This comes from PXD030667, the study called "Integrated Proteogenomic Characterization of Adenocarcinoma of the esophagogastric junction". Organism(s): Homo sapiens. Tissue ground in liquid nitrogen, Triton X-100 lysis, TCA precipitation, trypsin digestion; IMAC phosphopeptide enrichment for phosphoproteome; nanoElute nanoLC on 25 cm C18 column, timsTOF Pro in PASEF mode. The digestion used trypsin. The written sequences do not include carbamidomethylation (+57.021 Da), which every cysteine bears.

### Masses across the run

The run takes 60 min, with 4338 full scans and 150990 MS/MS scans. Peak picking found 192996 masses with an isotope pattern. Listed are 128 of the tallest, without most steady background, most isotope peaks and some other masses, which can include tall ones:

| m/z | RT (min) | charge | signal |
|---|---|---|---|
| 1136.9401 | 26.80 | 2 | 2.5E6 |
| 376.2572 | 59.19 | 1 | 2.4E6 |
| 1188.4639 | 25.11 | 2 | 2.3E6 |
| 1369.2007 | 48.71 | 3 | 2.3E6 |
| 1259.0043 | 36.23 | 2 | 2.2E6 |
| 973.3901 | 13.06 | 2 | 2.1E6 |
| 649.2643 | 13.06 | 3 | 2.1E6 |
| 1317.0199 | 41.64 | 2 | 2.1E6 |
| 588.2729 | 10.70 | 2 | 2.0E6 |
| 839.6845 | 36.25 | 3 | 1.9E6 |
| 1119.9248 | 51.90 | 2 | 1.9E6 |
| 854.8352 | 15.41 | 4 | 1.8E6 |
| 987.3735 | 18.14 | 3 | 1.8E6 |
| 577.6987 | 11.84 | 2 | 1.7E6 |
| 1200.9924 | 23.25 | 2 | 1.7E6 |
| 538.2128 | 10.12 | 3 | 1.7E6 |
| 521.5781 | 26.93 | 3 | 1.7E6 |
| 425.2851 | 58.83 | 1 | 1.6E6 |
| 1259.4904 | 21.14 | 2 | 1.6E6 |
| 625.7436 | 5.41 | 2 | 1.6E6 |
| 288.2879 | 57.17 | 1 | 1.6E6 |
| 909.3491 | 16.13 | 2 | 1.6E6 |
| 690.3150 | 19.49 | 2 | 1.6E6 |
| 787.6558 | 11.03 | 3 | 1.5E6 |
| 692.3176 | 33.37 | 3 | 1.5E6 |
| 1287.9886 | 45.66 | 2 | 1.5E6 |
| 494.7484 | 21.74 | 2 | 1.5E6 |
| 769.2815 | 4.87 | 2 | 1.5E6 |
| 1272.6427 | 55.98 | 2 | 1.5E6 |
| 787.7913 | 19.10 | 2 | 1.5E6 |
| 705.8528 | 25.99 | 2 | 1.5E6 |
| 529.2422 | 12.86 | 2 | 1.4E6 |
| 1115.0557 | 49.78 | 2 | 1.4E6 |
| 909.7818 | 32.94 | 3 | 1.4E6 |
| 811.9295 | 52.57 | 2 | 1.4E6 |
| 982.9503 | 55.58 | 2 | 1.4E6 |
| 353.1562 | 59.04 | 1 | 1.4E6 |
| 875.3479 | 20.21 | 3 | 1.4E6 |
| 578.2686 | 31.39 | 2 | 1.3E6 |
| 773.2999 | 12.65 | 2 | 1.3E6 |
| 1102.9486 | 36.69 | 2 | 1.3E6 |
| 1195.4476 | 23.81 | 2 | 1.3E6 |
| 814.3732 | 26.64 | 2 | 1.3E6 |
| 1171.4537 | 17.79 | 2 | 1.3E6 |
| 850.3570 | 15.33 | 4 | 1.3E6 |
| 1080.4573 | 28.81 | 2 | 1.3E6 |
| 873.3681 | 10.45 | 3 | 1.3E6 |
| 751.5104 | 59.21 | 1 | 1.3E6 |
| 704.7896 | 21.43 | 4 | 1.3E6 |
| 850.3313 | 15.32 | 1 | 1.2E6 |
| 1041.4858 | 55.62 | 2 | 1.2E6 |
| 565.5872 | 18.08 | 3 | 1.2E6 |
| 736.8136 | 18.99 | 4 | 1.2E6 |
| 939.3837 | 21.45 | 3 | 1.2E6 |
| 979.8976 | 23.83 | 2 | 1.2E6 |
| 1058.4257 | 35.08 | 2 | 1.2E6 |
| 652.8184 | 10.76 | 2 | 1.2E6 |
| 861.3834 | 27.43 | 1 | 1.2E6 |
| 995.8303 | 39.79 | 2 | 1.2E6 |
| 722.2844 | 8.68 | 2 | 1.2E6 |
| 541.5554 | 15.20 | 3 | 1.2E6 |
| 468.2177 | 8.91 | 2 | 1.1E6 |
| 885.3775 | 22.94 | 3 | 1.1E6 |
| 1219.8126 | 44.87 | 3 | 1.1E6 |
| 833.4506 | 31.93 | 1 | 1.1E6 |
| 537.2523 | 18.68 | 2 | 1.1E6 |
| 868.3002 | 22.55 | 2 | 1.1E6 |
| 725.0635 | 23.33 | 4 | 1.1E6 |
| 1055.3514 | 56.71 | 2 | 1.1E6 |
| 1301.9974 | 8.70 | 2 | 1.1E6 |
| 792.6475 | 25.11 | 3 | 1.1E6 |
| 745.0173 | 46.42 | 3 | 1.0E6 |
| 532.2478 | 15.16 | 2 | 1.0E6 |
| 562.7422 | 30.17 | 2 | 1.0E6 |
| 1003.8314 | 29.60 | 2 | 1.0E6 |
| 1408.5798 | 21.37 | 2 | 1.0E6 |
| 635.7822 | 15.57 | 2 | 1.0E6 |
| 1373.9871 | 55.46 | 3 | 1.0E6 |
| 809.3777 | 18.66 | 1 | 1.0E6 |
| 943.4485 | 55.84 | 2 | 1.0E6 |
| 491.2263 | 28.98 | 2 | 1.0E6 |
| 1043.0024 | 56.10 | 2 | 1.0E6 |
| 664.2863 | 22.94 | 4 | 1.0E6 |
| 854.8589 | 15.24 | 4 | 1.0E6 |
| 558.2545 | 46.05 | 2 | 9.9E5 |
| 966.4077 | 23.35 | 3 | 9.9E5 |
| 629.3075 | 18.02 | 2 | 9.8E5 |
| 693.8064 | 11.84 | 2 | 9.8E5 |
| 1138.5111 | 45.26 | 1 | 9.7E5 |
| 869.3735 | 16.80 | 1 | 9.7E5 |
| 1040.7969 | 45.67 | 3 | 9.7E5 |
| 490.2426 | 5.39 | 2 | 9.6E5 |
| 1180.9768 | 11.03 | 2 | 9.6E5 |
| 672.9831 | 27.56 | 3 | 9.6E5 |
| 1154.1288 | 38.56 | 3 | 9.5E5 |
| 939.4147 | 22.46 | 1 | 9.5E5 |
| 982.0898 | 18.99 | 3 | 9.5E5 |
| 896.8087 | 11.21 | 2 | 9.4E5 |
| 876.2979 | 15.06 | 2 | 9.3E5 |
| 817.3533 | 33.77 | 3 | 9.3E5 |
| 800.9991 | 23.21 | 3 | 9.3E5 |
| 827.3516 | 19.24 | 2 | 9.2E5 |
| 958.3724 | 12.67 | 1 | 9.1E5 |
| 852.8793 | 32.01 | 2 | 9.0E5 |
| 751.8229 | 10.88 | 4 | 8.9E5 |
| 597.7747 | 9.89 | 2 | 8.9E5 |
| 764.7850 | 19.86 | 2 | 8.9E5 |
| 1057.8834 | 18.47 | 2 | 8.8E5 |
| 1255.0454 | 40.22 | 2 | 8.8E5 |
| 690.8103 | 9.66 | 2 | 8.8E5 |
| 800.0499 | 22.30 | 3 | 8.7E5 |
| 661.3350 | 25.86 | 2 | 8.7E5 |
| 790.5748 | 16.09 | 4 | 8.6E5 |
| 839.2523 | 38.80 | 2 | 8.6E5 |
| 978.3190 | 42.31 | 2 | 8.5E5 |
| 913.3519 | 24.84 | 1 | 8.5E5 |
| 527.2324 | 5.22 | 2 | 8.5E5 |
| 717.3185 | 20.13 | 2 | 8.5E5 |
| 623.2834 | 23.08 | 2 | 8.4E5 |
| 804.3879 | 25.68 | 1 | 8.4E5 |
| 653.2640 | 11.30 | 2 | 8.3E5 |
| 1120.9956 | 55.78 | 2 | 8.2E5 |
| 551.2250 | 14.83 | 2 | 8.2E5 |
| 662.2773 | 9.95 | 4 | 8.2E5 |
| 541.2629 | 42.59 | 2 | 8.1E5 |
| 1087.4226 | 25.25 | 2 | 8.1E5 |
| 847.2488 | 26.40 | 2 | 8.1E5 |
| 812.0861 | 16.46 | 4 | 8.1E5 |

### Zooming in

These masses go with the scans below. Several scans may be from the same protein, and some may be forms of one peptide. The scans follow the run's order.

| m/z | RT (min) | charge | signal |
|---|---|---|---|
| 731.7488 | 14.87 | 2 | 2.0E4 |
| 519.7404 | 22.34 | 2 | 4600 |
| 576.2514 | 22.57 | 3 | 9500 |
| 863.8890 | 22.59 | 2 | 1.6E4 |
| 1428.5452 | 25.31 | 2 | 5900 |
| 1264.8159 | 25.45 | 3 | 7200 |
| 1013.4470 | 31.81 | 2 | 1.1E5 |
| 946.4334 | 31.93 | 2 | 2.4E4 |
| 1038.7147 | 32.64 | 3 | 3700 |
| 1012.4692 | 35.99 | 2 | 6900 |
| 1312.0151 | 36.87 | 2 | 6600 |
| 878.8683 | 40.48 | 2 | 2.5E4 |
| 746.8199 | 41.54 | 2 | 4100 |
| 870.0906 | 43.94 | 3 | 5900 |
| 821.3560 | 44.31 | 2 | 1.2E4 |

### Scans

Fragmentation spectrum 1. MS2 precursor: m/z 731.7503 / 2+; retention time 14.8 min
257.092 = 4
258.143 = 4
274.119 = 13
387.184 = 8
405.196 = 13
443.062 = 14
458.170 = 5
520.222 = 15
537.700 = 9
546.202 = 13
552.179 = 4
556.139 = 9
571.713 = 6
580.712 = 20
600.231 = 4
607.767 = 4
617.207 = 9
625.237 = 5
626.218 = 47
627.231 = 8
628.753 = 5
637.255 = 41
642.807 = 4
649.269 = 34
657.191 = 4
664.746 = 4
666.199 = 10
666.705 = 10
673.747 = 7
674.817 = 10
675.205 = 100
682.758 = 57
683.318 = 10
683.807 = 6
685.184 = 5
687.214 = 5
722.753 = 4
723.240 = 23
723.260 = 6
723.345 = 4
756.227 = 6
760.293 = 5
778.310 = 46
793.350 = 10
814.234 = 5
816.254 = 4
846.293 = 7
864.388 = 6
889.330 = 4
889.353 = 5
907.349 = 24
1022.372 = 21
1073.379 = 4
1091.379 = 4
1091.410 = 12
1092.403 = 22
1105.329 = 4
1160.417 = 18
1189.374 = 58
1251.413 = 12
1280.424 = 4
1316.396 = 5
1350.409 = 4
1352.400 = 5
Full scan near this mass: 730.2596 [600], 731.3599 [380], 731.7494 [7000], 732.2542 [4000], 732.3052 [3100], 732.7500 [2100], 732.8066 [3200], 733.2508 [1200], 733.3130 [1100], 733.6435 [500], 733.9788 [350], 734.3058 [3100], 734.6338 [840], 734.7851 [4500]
Top hit: ICS[Phospho]DEEEDEEK
Confidence in the match: 0.99
Matched peaks: y_10^2 675.205, y_9 1189.374, precursor-H3PO4^2 682.758, y_10-H3PO4^2 626.218, y_6 778.310, y_5 649.269, y_7 907.349, precursor-NH3^2 723.240, y_8 1022.372, y_4 520.222, CS[Phospho]D internal 443.062, y_9-H3PO4^2 546.202, b_2 274.119, y_3 405.196, y_9-H3PO4 1091.410, y_10-H3PO4 1251.413, y_10-NH3^2 666.705, y_10-H2O^2 666.199, b_4 556.139, y_3-H2O 387.184, precursor-H2O^2+i 723.260, b_6 814.234, b_4-H3PO4 458.170, b_5 685.184, y_6-H2O 760.293, b_10 1316.396, y_7-H2O 889.353, precursor-H2O^2 722.753, y_2-H2O 258.143, a_5 657.191

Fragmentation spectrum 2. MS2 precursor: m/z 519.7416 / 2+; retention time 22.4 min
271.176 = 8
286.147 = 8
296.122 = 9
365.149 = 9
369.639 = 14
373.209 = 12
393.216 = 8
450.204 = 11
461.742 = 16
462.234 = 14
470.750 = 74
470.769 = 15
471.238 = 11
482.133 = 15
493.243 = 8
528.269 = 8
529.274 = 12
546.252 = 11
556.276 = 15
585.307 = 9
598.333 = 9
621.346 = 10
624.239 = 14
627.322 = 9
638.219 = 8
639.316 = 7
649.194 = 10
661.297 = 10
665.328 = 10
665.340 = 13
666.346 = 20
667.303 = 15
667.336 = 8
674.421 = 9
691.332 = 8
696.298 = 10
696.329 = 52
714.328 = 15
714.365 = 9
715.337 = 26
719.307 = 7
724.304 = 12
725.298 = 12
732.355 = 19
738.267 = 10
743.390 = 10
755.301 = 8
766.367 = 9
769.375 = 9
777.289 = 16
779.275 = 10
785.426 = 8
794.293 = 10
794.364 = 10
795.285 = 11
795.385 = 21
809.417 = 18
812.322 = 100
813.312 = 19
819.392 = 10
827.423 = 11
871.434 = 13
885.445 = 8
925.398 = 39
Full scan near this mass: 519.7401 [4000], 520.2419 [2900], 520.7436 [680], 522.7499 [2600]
Top hit: ILGQSS[Phospho]PEK
Confidence in the match: 0.85
Other candidates: ILGQS[Phospho]SPEK (prob. 0.10)
Matched peaks (top candidate): y_7 812.322, precursor-H3PO4^2 470.750, y_8 925.398, y_7-H3PO4 714.328, y_6-NH3^2 369.639, y_3 373.209, y_7-NH3 795.285, y_8-H3PO4 827.423, y_6-NH3 738.267, y_7-H2O 794.293, y_6 755.301

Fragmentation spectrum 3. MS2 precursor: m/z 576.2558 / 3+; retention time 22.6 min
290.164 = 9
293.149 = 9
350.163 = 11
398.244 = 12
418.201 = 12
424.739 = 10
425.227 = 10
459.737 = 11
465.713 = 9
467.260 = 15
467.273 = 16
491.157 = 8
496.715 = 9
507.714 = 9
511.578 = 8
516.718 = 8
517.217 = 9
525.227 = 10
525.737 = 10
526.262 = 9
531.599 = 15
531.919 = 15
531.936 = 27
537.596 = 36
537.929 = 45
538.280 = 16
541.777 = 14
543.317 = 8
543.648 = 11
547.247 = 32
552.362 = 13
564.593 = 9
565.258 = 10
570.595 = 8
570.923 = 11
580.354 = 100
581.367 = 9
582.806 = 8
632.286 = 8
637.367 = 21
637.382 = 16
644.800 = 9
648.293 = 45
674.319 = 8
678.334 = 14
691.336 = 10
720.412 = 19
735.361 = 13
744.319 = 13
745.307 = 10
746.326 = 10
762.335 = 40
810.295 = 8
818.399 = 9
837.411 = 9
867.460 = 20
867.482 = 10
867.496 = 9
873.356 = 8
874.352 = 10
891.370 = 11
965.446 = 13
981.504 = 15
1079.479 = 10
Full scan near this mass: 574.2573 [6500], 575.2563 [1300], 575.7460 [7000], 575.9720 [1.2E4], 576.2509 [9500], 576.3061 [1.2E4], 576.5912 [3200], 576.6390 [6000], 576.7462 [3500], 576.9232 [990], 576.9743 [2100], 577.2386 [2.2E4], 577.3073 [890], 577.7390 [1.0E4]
Top hit: RLQS[Phospho]IGTENTEENR
Confidence in the match: 0.99
Matched peaks: b_5-H3PO4 580.354, y_5 648.293, y_6 762.335, y_4 547.247, b_8-H3PO4 867.460, b_4-H3PO4 467.273, b_6-H3PO4 637.382, b_9-H3PO4 981.504, b_10-H3PO4^2 541.777, b_5 678.334, y_6-H2O 744.319, b_6 735.361, b_8 965.446, b_3 398.244, y_3 418.201, y_7 891.370, y_9^2 525.227, b_9 1079.479, y_6-NH3 745.307, b_4 565.258, y_7-NH3 874.352, y_8^2 496.715, b_7-H2O 818.399, y_9-NH3^2+i 517.217, y_9-NH3^2 516.718, precursor-NH3^3 570.595, y_7-H2O 873.356

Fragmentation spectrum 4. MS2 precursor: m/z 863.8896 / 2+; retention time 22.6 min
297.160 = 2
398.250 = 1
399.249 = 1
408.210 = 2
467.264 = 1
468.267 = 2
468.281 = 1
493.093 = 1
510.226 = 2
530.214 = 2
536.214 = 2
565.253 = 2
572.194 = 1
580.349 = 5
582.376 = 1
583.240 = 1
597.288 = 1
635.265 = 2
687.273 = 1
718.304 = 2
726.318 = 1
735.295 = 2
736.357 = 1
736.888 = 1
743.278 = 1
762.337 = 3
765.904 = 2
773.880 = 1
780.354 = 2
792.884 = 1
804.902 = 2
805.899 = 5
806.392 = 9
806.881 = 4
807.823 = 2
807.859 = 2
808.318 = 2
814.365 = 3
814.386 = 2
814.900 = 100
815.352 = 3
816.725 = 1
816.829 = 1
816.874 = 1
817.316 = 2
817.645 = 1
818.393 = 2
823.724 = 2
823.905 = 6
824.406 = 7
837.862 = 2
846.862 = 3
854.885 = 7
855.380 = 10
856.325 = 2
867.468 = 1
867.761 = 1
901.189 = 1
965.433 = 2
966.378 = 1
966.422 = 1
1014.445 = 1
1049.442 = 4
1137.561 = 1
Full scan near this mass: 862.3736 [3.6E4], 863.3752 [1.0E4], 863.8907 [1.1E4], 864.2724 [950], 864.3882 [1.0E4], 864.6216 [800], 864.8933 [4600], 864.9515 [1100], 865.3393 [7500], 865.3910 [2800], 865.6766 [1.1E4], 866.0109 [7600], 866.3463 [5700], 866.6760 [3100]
The same neutral mass as scan 3, in a different charge state and at about the same time. Recurring here: that scan's b_3, b_4, b_8 and y_6.
Top hit: RLQS[Phospho]IGTENTEENR
Confidence in the match: 0.90
Matched peaks: precursor-H3PO4^2 814.900, precursor-NH3^2 855.380, precursor-H2O^2 854.885, b_5-H3PO4 580.349, y_9 1049.442, y_6 762.337, b_7-H2O 818.393, y_4-NH3 530.214, b_8 965.433, b_4 565.253, b_3 398.250, b_8-H3PO4 867.468, b_4-H3PO4 467.264

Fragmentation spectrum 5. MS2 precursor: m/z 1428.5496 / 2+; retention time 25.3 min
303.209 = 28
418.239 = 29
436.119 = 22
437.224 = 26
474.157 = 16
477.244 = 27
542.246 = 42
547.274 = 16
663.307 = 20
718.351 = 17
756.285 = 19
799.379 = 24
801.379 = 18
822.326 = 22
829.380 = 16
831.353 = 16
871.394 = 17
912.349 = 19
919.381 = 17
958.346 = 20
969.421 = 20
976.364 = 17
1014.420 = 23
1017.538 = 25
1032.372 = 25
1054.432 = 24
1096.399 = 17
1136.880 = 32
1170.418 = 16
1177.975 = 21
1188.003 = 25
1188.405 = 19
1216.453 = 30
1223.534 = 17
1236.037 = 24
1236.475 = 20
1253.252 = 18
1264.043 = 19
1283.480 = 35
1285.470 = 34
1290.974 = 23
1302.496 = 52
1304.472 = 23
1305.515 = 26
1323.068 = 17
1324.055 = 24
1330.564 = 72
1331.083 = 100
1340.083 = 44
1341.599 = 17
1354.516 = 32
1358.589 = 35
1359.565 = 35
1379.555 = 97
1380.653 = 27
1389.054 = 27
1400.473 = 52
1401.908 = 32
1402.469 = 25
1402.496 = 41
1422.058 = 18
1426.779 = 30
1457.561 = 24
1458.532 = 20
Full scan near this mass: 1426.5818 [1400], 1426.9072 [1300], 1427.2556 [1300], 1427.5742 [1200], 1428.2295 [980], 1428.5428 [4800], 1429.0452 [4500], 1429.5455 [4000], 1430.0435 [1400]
Top hit: S[Phospho]SLPVTEDEKEEESS[Phospho]EEEDEDKR
Confidence in the match: 0.20
Other candidates: S[Phospho]SLPVTEDEKEEES[Phospho]SEEEDEDKR (prob. 0.20); SSLPVTEDEKEEES[Phospho]S[Phospho]EEEDEDKR (prob. 0.05); S[Phospho]S[Phospho]LPVTEDEKEEESSEEEDEDKR (prob. 0.05)
Matched peaks (top candidate): precursor-H3PO4^2 1379.555, y_10-H2O 1285.470, y_9 1216.453, y_3 418.239, y_2 303.209, y_20-NH3^2 1236.475, y_17^2 1096.399, y_4 547.274

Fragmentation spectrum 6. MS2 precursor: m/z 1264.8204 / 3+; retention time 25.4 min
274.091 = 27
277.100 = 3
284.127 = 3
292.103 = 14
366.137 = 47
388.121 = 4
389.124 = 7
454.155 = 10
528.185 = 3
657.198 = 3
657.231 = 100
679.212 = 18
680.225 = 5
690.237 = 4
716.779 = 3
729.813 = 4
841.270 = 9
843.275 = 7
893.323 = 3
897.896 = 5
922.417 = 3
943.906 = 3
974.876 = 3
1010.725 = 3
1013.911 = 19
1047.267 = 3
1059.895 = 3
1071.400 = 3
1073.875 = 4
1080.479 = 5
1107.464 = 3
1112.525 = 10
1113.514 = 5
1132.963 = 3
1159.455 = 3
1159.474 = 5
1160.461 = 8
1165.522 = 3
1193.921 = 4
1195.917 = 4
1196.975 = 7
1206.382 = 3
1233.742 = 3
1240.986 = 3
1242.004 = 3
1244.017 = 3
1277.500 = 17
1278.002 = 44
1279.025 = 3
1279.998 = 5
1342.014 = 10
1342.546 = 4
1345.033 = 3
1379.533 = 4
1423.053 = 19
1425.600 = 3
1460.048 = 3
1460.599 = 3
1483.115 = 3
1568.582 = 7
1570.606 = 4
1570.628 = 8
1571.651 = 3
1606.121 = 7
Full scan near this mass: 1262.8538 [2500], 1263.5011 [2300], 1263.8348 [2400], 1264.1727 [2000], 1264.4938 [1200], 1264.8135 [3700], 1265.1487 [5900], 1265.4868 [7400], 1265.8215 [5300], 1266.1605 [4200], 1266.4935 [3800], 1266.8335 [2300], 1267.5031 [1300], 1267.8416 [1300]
Top hit: none found

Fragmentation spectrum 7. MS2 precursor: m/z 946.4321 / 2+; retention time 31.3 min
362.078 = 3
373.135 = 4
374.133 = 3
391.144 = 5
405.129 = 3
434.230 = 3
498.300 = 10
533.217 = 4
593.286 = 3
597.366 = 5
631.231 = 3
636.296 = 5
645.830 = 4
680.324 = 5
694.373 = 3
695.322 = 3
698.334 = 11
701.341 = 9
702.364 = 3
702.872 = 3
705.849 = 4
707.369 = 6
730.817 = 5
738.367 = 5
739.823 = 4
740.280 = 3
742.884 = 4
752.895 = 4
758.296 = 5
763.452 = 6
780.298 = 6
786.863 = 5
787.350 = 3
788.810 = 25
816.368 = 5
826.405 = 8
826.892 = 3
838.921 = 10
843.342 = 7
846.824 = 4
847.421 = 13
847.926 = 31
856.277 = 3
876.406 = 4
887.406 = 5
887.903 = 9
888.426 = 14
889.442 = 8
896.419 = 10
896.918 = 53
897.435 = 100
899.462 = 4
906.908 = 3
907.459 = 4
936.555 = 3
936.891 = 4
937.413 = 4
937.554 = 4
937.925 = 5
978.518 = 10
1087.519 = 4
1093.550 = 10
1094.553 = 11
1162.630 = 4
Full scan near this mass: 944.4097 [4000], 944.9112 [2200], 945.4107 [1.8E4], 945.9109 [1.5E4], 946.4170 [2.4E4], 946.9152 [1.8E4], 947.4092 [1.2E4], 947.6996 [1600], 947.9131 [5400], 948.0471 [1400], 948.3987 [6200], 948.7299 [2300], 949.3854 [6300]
Top hit: SSDTIS[Phospho]KN[Deamidated]GTLSSVTSAR
Confidence in the match: 0.70
Matched peaks: precursor-H3PO4^2 897.435, y_11+i 1094.553, y_10 978.518, y_11 1093.550, b_7-H3PO4 701.341, y_7 707.369, precursor-NH3^2 937.925, b_8-H3PO4 816.368, b_4 391.144, y_15-H3PO4^2 752.895, b_11-H3PO4 1087.519, precursor-H2O^2 937.413, b_4-H2O 373.135, y_13-H3PO4^2 645.830, y_4 434.230, y_14-H3PO4^2+i 702.872, y_14-H3PO4^2 702.364

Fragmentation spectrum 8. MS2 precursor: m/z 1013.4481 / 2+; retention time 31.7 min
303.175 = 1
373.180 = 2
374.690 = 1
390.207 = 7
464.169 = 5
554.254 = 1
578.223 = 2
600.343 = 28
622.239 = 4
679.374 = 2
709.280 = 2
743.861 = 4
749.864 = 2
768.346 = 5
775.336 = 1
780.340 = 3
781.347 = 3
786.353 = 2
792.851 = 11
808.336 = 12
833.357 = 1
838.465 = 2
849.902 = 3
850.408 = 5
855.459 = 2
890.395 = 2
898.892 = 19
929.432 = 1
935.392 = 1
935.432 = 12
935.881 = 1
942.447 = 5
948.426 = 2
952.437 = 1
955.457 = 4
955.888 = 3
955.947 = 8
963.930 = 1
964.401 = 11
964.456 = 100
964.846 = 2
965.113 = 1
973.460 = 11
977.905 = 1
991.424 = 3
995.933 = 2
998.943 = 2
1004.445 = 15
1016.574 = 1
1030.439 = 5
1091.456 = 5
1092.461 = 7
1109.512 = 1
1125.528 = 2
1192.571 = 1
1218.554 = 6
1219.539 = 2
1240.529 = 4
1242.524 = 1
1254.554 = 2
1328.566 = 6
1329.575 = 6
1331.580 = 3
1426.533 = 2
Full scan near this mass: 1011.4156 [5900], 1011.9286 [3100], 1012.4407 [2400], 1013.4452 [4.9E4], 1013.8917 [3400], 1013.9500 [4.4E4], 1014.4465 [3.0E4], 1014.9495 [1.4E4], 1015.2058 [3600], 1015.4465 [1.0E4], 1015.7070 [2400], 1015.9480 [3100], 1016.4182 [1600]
Top hit: GTQSVSGQDGSSQRPT[Phospho]PTR
Confidence in the match: 0.30
Other candidates: GTQSVSGQDGSS[Phospho]QRPTPTR (prob. 0.10); GTQSVSGQDGSSQRPTPT[Phospho]R (prob. 0.05); GTQSVSGQDGS[Phospho]SQRPTPTR (prob. 0.05)
Matched peaks (top candidate): precursor-H3PO4^2 964.456, b_11 1004.445, y_7 935.432, b_12+i 1092.461, b_12 1091.456, y_14-H2O^2 768.346, b_13 1219.539, y_9 1109.512

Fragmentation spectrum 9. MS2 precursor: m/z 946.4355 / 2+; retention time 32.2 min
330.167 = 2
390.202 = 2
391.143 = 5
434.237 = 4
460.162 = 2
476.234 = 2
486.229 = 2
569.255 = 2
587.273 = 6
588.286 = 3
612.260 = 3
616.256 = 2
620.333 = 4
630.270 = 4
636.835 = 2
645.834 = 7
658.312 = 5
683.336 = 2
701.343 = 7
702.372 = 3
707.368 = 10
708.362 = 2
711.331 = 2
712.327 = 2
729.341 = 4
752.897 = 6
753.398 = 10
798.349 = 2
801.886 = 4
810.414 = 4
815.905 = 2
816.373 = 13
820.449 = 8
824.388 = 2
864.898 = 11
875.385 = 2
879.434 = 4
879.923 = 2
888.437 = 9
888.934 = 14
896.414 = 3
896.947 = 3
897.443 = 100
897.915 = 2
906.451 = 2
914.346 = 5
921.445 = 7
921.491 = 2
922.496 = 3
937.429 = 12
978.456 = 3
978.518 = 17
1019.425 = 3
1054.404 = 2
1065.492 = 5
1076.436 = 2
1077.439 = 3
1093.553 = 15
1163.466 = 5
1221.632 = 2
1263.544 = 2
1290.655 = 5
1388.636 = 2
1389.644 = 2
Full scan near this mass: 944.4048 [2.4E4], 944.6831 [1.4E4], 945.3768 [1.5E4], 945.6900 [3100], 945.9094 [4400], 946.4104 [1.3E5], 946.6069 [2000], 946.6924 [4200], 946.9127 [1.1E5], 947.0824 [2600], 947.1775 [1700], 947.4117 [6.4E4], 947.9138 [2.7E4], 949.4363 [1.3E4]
Top hit: SSDTIS[Phospho]KN[Deamidated]GTLSSVTSAR
Confidence in the match: 0.90
Matched peaks: precursor-H3PO4^2 897.443, y_10 978.518, y_11 1093.553, b_8-H3PO4 816.373, precursor-H2O^2 937.429, y_7 707.368, y_15-H3PO4^2+i 753.398, y_8 820.449, y_13-H3PO4^2 645.834, b_7-H3PO4 701.343, y_15-H3PO4^2 752.897, b_4 391.143, b_8 914.346, y_13-H3PO4 1290.655, y_15^2 801.886, y_16-H3PO4^2 810.414, y_6 620.333, y_4 434.237, y_14-H3PO4^2 702.372, y_9 921.491, y_13+i 1389.644, y_13 1388.636, DTI internal 330.167, y_12 1221.632, b_10-H2O 1054.404

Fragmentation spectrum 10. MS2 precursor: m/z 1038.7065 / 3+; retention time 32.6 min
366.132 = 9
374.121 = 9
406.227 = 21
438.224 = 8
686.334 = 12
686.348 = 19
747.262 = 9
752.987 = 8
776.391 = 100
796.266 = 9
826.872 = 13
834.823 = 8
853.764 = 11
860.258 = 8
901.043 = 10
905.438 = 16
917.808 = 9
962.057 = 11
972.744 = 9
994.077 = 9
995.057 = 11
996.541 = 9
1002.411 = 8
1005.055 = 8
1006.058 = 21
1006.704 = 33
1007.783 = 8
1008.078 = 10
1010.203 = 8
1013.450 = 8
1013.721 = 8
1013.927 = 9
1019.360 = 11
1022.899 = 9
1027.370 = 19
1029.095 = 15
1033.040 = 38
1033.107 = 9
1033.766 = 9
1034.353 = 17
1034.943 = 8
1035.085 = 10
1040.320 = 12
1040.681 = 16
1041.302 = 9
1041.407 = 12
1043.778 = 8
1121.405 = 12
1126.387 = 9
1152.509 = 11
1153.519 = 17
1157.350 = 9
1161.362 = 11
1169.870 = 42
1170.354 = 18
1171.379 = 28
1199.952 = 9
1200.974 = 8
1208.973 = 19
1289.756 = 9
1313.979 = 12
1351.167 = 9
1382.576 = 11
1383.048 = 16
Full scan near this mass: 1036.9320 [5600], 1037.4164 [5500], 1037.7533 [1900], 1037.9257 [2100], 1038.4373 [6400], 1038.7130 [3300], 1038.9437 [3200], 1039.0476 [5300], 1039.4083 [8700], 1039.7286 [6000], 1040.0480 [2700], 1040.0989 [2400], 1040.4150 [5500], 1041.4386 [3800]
Top hit: EETES[Phospho]KCDSEGEEDEEDMEPCLTGTK
Confidence in the match: 0.30
Other candidates: EET[Phospho]ESKCDSEGEEDEEDMEPCLTGTK (prob. 0.15); EETESKCDS[Phospho]EGEEDEEDMEPCLTGTK (prob. 0.10)
Matched peaks (top candidate): y_7 776.391, b_19^2 1169.870, precursor-NH3^3 1033.040, y_4 406.227, precursor-H3PO4^3 1006.058, y_8 905.438, b_19-NH3^2 1161.362, EED internal 374.121, b_15^2 917.808

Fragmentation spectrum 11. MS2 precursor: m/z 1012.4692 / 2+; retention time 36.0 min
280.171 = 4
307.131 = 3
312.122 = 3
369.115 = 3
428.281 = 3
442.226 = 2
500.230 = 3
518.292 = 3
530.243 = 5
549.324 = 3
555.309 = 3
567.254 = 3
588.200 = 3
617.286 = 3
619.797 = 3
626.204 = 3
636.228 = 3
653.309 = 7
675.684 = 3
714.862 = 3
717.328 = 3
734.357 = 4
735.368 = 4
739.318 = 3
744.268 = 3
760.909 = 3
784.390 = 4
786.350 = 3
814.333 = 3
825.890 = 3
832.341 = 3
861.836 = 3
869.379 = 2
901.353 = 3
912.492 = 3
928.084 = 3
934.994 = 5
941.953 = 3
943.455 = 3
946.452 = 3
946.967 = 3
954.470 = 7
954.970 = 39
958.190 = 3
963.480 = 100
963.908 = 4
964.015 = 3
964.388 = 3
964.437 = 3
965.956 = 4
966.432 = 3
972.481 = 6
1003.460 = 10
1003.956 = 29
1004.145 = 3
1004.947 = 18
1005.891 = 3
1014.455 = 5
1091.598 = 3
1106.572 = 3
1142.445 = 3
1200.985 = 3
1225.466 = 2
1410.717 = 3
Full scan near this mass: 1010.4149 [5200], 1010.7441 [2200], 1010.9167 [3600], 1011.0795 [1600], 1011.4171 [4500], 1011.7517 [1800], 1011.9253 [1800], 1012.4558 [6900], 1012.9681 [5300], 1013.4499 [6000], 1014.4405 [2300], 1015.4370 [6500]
Top hit: QLQEERPELS[Phospho]ESELTR
Confidence in the match: 0.60
Other candidates: QLQEERPELSES[Phospho]ELTR (prob. 0.30)
Matched peaks (top candidate): precursor-H3PO4^2 963.480, precursor-NH3^2 1003.956, precursor-H2O^2 1003.460, y_8 1014.455, b_6 784.390, y_6 734.357, y_4 518.292, PELS[Phospho]E internal 636.228, b_14-H3PO4^2 825.890, y_7 901.353, LQEE internal 500.230, y_6-NH3 717.328

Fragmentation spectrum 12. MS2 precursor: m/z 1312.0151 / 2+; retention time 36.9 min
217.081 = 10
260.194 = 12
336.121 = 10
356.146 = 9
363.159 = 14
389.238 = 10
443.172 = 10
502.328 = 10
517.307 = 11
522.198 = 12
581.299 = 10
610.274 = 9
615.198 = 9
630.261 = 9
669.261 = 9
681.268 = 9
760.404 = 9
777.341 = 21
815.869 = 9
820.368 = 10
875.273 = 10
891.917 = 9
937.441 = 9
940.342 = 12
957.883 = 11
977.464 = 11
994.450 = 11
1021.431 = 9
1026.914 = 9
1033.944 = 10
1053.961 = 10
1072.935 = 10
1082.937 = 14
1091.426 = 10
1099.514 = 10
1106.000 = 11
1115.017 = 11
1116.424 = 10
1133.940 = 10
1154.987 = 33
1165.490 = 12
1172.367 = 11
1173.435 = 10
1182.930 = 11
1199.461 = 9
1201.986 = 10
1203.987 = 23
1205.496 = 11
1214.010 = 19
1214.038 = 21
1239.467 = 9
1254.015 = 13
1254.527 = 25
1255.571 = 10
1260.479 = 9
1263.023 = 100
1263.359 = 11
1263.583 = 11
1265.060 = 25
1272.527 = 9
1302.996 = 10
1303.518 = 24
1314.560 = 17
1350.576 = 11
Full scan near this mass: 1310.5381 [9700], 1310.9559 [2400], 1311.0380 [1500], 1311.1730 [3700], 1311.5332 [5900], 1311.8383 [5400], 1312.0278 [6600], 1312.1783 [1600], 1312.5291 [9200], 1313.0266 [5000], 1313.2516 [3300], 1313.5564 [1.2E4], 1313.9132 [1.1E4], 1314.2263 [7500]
Top hit: SEPEENIDS[Phospho]NSES[Phospho]EREEIELK
Confidence in the match: 0.35
Other candidates: SEPEENIDSNS[Phospho]ES[Phospho]EREEIELK (prob. 0.35); SEPEENIDS[Phospho]NS[Phospho]ESEREEIELK (prob. 0.15)
Matched peaks (top candidate): precursor-H3PO4^2 1263.023, y_19-H3PO4^2 1154.987, precursor-NH3^2 1303.518, y_19^2 1203.987, y_2 260.194, y_3 389.238, b_4 443.172, y_4 502.328, precursor-H2O^2 1302.996, b_2 217.081, b_19-H2O^2 1173.435, y_6 760.404, EPE internal 356.146

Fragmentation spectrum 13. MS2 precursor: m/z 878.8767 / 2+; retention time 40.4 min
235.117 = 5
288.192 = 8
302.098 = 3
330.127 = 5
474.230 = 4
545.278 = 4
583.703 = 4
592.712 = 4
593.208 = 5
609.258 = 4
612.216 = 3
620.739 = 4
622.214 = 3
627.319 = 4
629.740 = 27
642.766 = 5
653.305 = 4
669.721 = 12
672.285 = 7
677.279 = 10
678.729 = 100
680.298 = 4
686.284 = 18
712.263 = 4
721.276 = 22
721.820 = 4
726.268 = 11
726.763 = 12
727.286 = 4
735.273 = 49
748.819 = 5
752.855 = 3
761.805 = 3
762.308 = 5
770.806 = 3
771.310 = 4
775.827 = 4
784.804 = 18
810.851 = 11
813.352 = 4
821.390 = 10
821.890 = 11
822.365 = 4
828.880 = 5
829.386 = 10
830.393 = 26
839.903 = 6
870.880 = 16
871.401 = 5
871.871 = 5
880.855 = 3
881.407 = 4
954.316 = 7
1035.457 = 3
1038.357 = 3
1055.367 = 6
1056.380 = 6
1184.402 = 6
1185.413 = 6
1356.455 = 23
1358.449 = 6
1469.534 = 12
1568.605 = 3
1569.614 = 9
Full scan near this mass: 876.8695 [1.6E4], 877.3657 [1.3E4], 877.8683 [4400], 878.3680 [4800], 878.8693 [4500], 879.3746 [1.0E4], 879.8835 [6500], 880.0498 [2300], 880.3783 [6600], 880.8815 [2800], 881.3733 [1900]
Top hit: none found

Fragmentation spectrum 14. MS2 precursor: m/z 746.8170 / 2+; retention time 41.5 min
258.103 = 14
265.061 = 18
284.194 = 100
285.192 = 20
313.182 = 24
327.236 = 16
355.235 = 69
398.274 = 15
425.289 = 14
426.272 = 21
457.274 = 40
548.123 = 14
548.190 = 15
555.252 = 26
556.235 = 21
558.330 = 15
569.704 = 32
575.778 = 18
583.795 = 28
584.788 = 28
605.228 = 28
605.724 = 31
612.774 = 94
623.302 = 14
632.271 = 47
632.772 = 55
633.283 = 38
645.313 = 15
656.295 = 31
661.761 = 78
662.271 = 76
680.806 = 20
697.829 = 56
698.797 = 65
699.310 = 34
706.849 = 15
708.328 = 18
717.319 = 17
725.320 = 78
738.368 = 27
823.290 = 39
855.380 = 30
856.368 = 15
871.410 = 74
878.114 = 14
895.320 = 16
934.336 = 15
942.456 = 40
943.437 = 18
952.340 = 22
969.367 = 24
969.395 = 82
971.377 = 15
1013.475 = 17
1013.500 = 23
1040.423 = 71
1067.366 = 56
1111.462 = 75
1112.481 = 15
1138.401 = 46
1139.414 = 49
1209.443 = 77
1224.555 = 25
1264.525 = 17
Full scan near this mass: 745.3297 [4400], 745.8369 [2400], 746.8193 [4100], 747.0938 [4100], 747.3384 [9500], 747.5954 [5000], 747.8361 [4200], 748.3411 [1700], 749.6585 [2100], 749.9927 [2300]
Top hit: GILAADES[Phospho]TGS[Phospho]IAK
Confidence in the match: 0.95
Matched peaks: b_3 284.194, y_12-H3PO4^2 612.774, y_9-H3PO4 969.395, y_12^2 661.761, y_7-H3PO4 725.320, y_11 1209.443, y_11-H3PO4 1111.462, y_10-H3PO4 1040.423, b_4 355.235, y_9 1067.366, precursor-H3PO4^2 697.829, y_10+i 1139.414, y_10 1138.401, y_5-H3PO4 457.274, y_7 823.290, y_10^2 569.704, y_6 656.295, y_11^2+i 605.724, y_11^2 605.228, y_5 555.252, y_12-H3PO4 1224.555, y_8 952.340, b_5 426.272, y_11-H3PO4^2 556.235, a_4 327.236, y_6-H3PO4 558.330, y_8-H2O 934.336, a_5 398.274

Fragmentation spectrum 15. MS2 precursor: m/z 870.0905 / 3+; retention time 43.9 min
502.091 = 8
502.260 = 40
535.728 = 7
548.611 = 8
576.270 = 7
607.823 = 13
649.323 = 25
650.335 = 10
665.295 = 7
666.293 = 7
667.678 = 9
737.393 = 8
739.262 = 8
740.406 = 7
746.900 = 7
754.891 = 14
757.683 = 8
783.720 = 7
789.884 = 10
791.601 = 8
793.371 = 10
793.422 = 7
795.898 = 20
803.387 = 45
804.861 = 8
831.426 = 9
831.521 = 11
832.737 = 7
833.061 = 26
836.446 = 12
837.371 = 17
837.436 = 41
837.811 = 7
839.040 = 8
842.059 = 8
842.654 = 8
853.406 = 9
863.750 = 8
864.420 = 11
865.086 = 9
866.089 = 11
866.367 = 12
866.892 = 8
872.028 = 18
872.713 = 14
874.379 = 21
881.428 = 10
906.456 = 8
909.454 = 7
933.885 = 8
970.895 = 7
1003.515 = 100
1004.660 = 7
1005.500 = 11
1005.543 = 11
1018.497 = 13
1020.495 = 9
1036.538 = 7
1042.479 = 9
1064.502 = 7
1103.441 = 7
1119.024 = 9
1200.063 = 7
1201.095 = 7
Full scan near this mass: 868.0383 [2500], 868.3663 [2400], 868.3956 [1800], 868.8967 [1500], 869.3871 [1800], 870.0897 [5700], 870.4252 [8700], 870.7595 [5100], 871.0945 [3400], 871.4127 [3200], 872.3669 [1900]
Top hit: LPTTDGAHPQPIS[Phospho]PIPGGVSSSGLSR
Confidence in the match: 0.60
Matched peaks: y_11 1003.515, b_15^2 803.387, precursor-H3PO4^3 837.436, y_11^2 502.260, b_13-H3PO4^2 649.323, y_16^2 795.898, b_10 1018.497, precursor-NH3^3 864.420, y_9-H2O 831.426, y_10 906.456, y_16-H3PO4^2 746.900

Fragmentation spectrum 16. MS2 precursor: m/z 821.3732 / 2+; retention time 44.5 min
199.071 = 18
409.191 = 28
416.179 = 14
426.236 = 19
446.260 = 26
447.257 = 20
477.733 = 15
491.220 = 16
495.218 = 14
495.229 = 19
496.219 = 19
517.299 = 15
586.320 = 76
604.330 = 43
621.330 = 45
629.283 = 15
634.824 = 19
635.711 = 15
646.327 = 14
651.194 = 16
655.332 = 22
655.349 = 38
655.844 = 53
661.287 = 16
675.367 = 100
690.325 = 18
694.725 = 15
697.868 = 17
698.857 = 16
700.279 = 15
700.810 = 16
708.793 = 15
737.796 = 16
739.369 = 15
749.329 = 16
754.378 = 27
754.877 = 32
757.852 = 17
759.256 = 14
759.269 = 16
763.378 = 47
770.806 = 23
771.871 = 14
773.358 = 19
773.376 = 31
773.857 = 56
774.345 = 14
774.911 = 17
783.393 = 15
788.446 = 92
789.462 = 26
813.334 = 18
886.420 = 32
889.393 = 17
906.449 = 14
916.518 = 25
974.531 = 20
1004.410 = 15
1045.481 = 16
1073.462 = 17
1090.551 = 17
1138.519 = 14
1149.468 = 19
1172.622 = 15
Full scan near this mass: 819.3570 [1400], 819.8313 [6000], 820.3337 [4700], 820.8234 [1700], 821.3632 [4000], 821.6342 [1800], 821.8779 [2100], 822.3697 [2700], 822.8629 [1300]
Top hit: [Acetyl]-SSSS[Phospho]PTGQIASAADIK
Confidence in the match: 0.55
Other candidates: [Acetyl]-S[Phospho]SSSPTGQIASAADIK (prob. 0.15); [Acetyl]-SS[Phospho]SSPTGQIASAADIK (prob. 0.10); [Acetyl]-SSS[Phospho]SPTGQIASAADIK (prob. 0.10)
Matched peaks (top candidate): y_7 675.367, y_8 788.446, y_12^2 586.320, y_6 604.330, y_4 446.260, y_9 916.518, b_2-H2O 199.071, y_5 517.299

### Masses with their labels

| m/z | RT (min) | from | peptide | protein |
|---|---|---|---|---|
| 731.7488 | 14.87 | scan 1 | ICS[Phospho]DEEEDEEK | UBN1 |
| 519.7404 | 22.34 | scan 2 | ILGQSS[Phospho]PEK (site uncertain) | ARID4A |
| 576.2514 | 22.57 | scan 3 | RLQS[Phospho]IGTENTEENR | ALDOA |
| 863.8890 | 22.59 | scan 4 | RLQS[Phospho]IGTENTEENR | ALDOA |
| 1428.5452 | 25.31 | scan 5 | S[Phospho]SLPVTEDEKEEESS[Phospho]EEEDEDKR (only a guess) | ARID4A, if the peptide is right |
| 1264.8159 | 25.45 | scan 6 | unassigned | - |
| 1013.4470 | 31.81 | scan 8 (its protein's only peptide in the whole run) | GTQSVSGQDGSSQRPT[Phospho]PTR (only a guess) | FILIP1, if the peptide is right (rests on one peptide) |
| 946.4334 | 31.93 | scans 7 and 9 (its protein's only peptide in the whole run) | SSDTIS[Phospho]KN[Deamidated]GTLSSVTSAR | ESAM (rests on one peptide) |
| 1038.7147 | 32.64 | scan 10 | EETES[Phospho]KCDSEGEEDEEDMEPCLTGTK (only a guess) | ARID4A, if the peptide is right |
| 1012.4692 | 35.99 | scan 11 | QLQEERPELS[Phospho]ESELTR (site uncertain) | UBTF |
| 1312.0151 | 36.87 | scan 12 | SEPEENIDS[Phospho]NSES[Phospho]EREEIELK (site uncertain) | ARID4A |
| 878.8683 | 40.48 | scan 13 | unassigned | - |
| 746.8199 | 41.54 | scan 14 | GILAADES[Phospho]TGS[Phospho]IAK | ALDOA |
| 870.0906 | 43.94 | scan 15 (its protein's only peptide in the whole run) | LPTTDGAHPQPIS[Phospho]PIPGGVSSSGLSR (uncertain) | ESAM, if the peptide is right (rests on one peptide) |
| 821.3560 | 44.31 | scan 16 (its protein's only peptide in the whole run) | [Acetyl]-SSSS[Phospho]PTGQIASAADIK (site uncertain) | SIX4 (rests on one peptide) |

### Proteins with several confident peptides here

- Scans 2 and 12: 2 peptides of AT-rich interactive domain-containing protein 4A (ARID4A, P29374). These scans cover residues 445-465 and 859-867 of its 1257 residues. Scans 5 and 10 may belong here too.
- Scans 3, 4 and 14: 2 peptides of Fructose-bisphosphate aldolase A (ALDOA, P04075). These scans cover residues 29-56 of its 364 residues.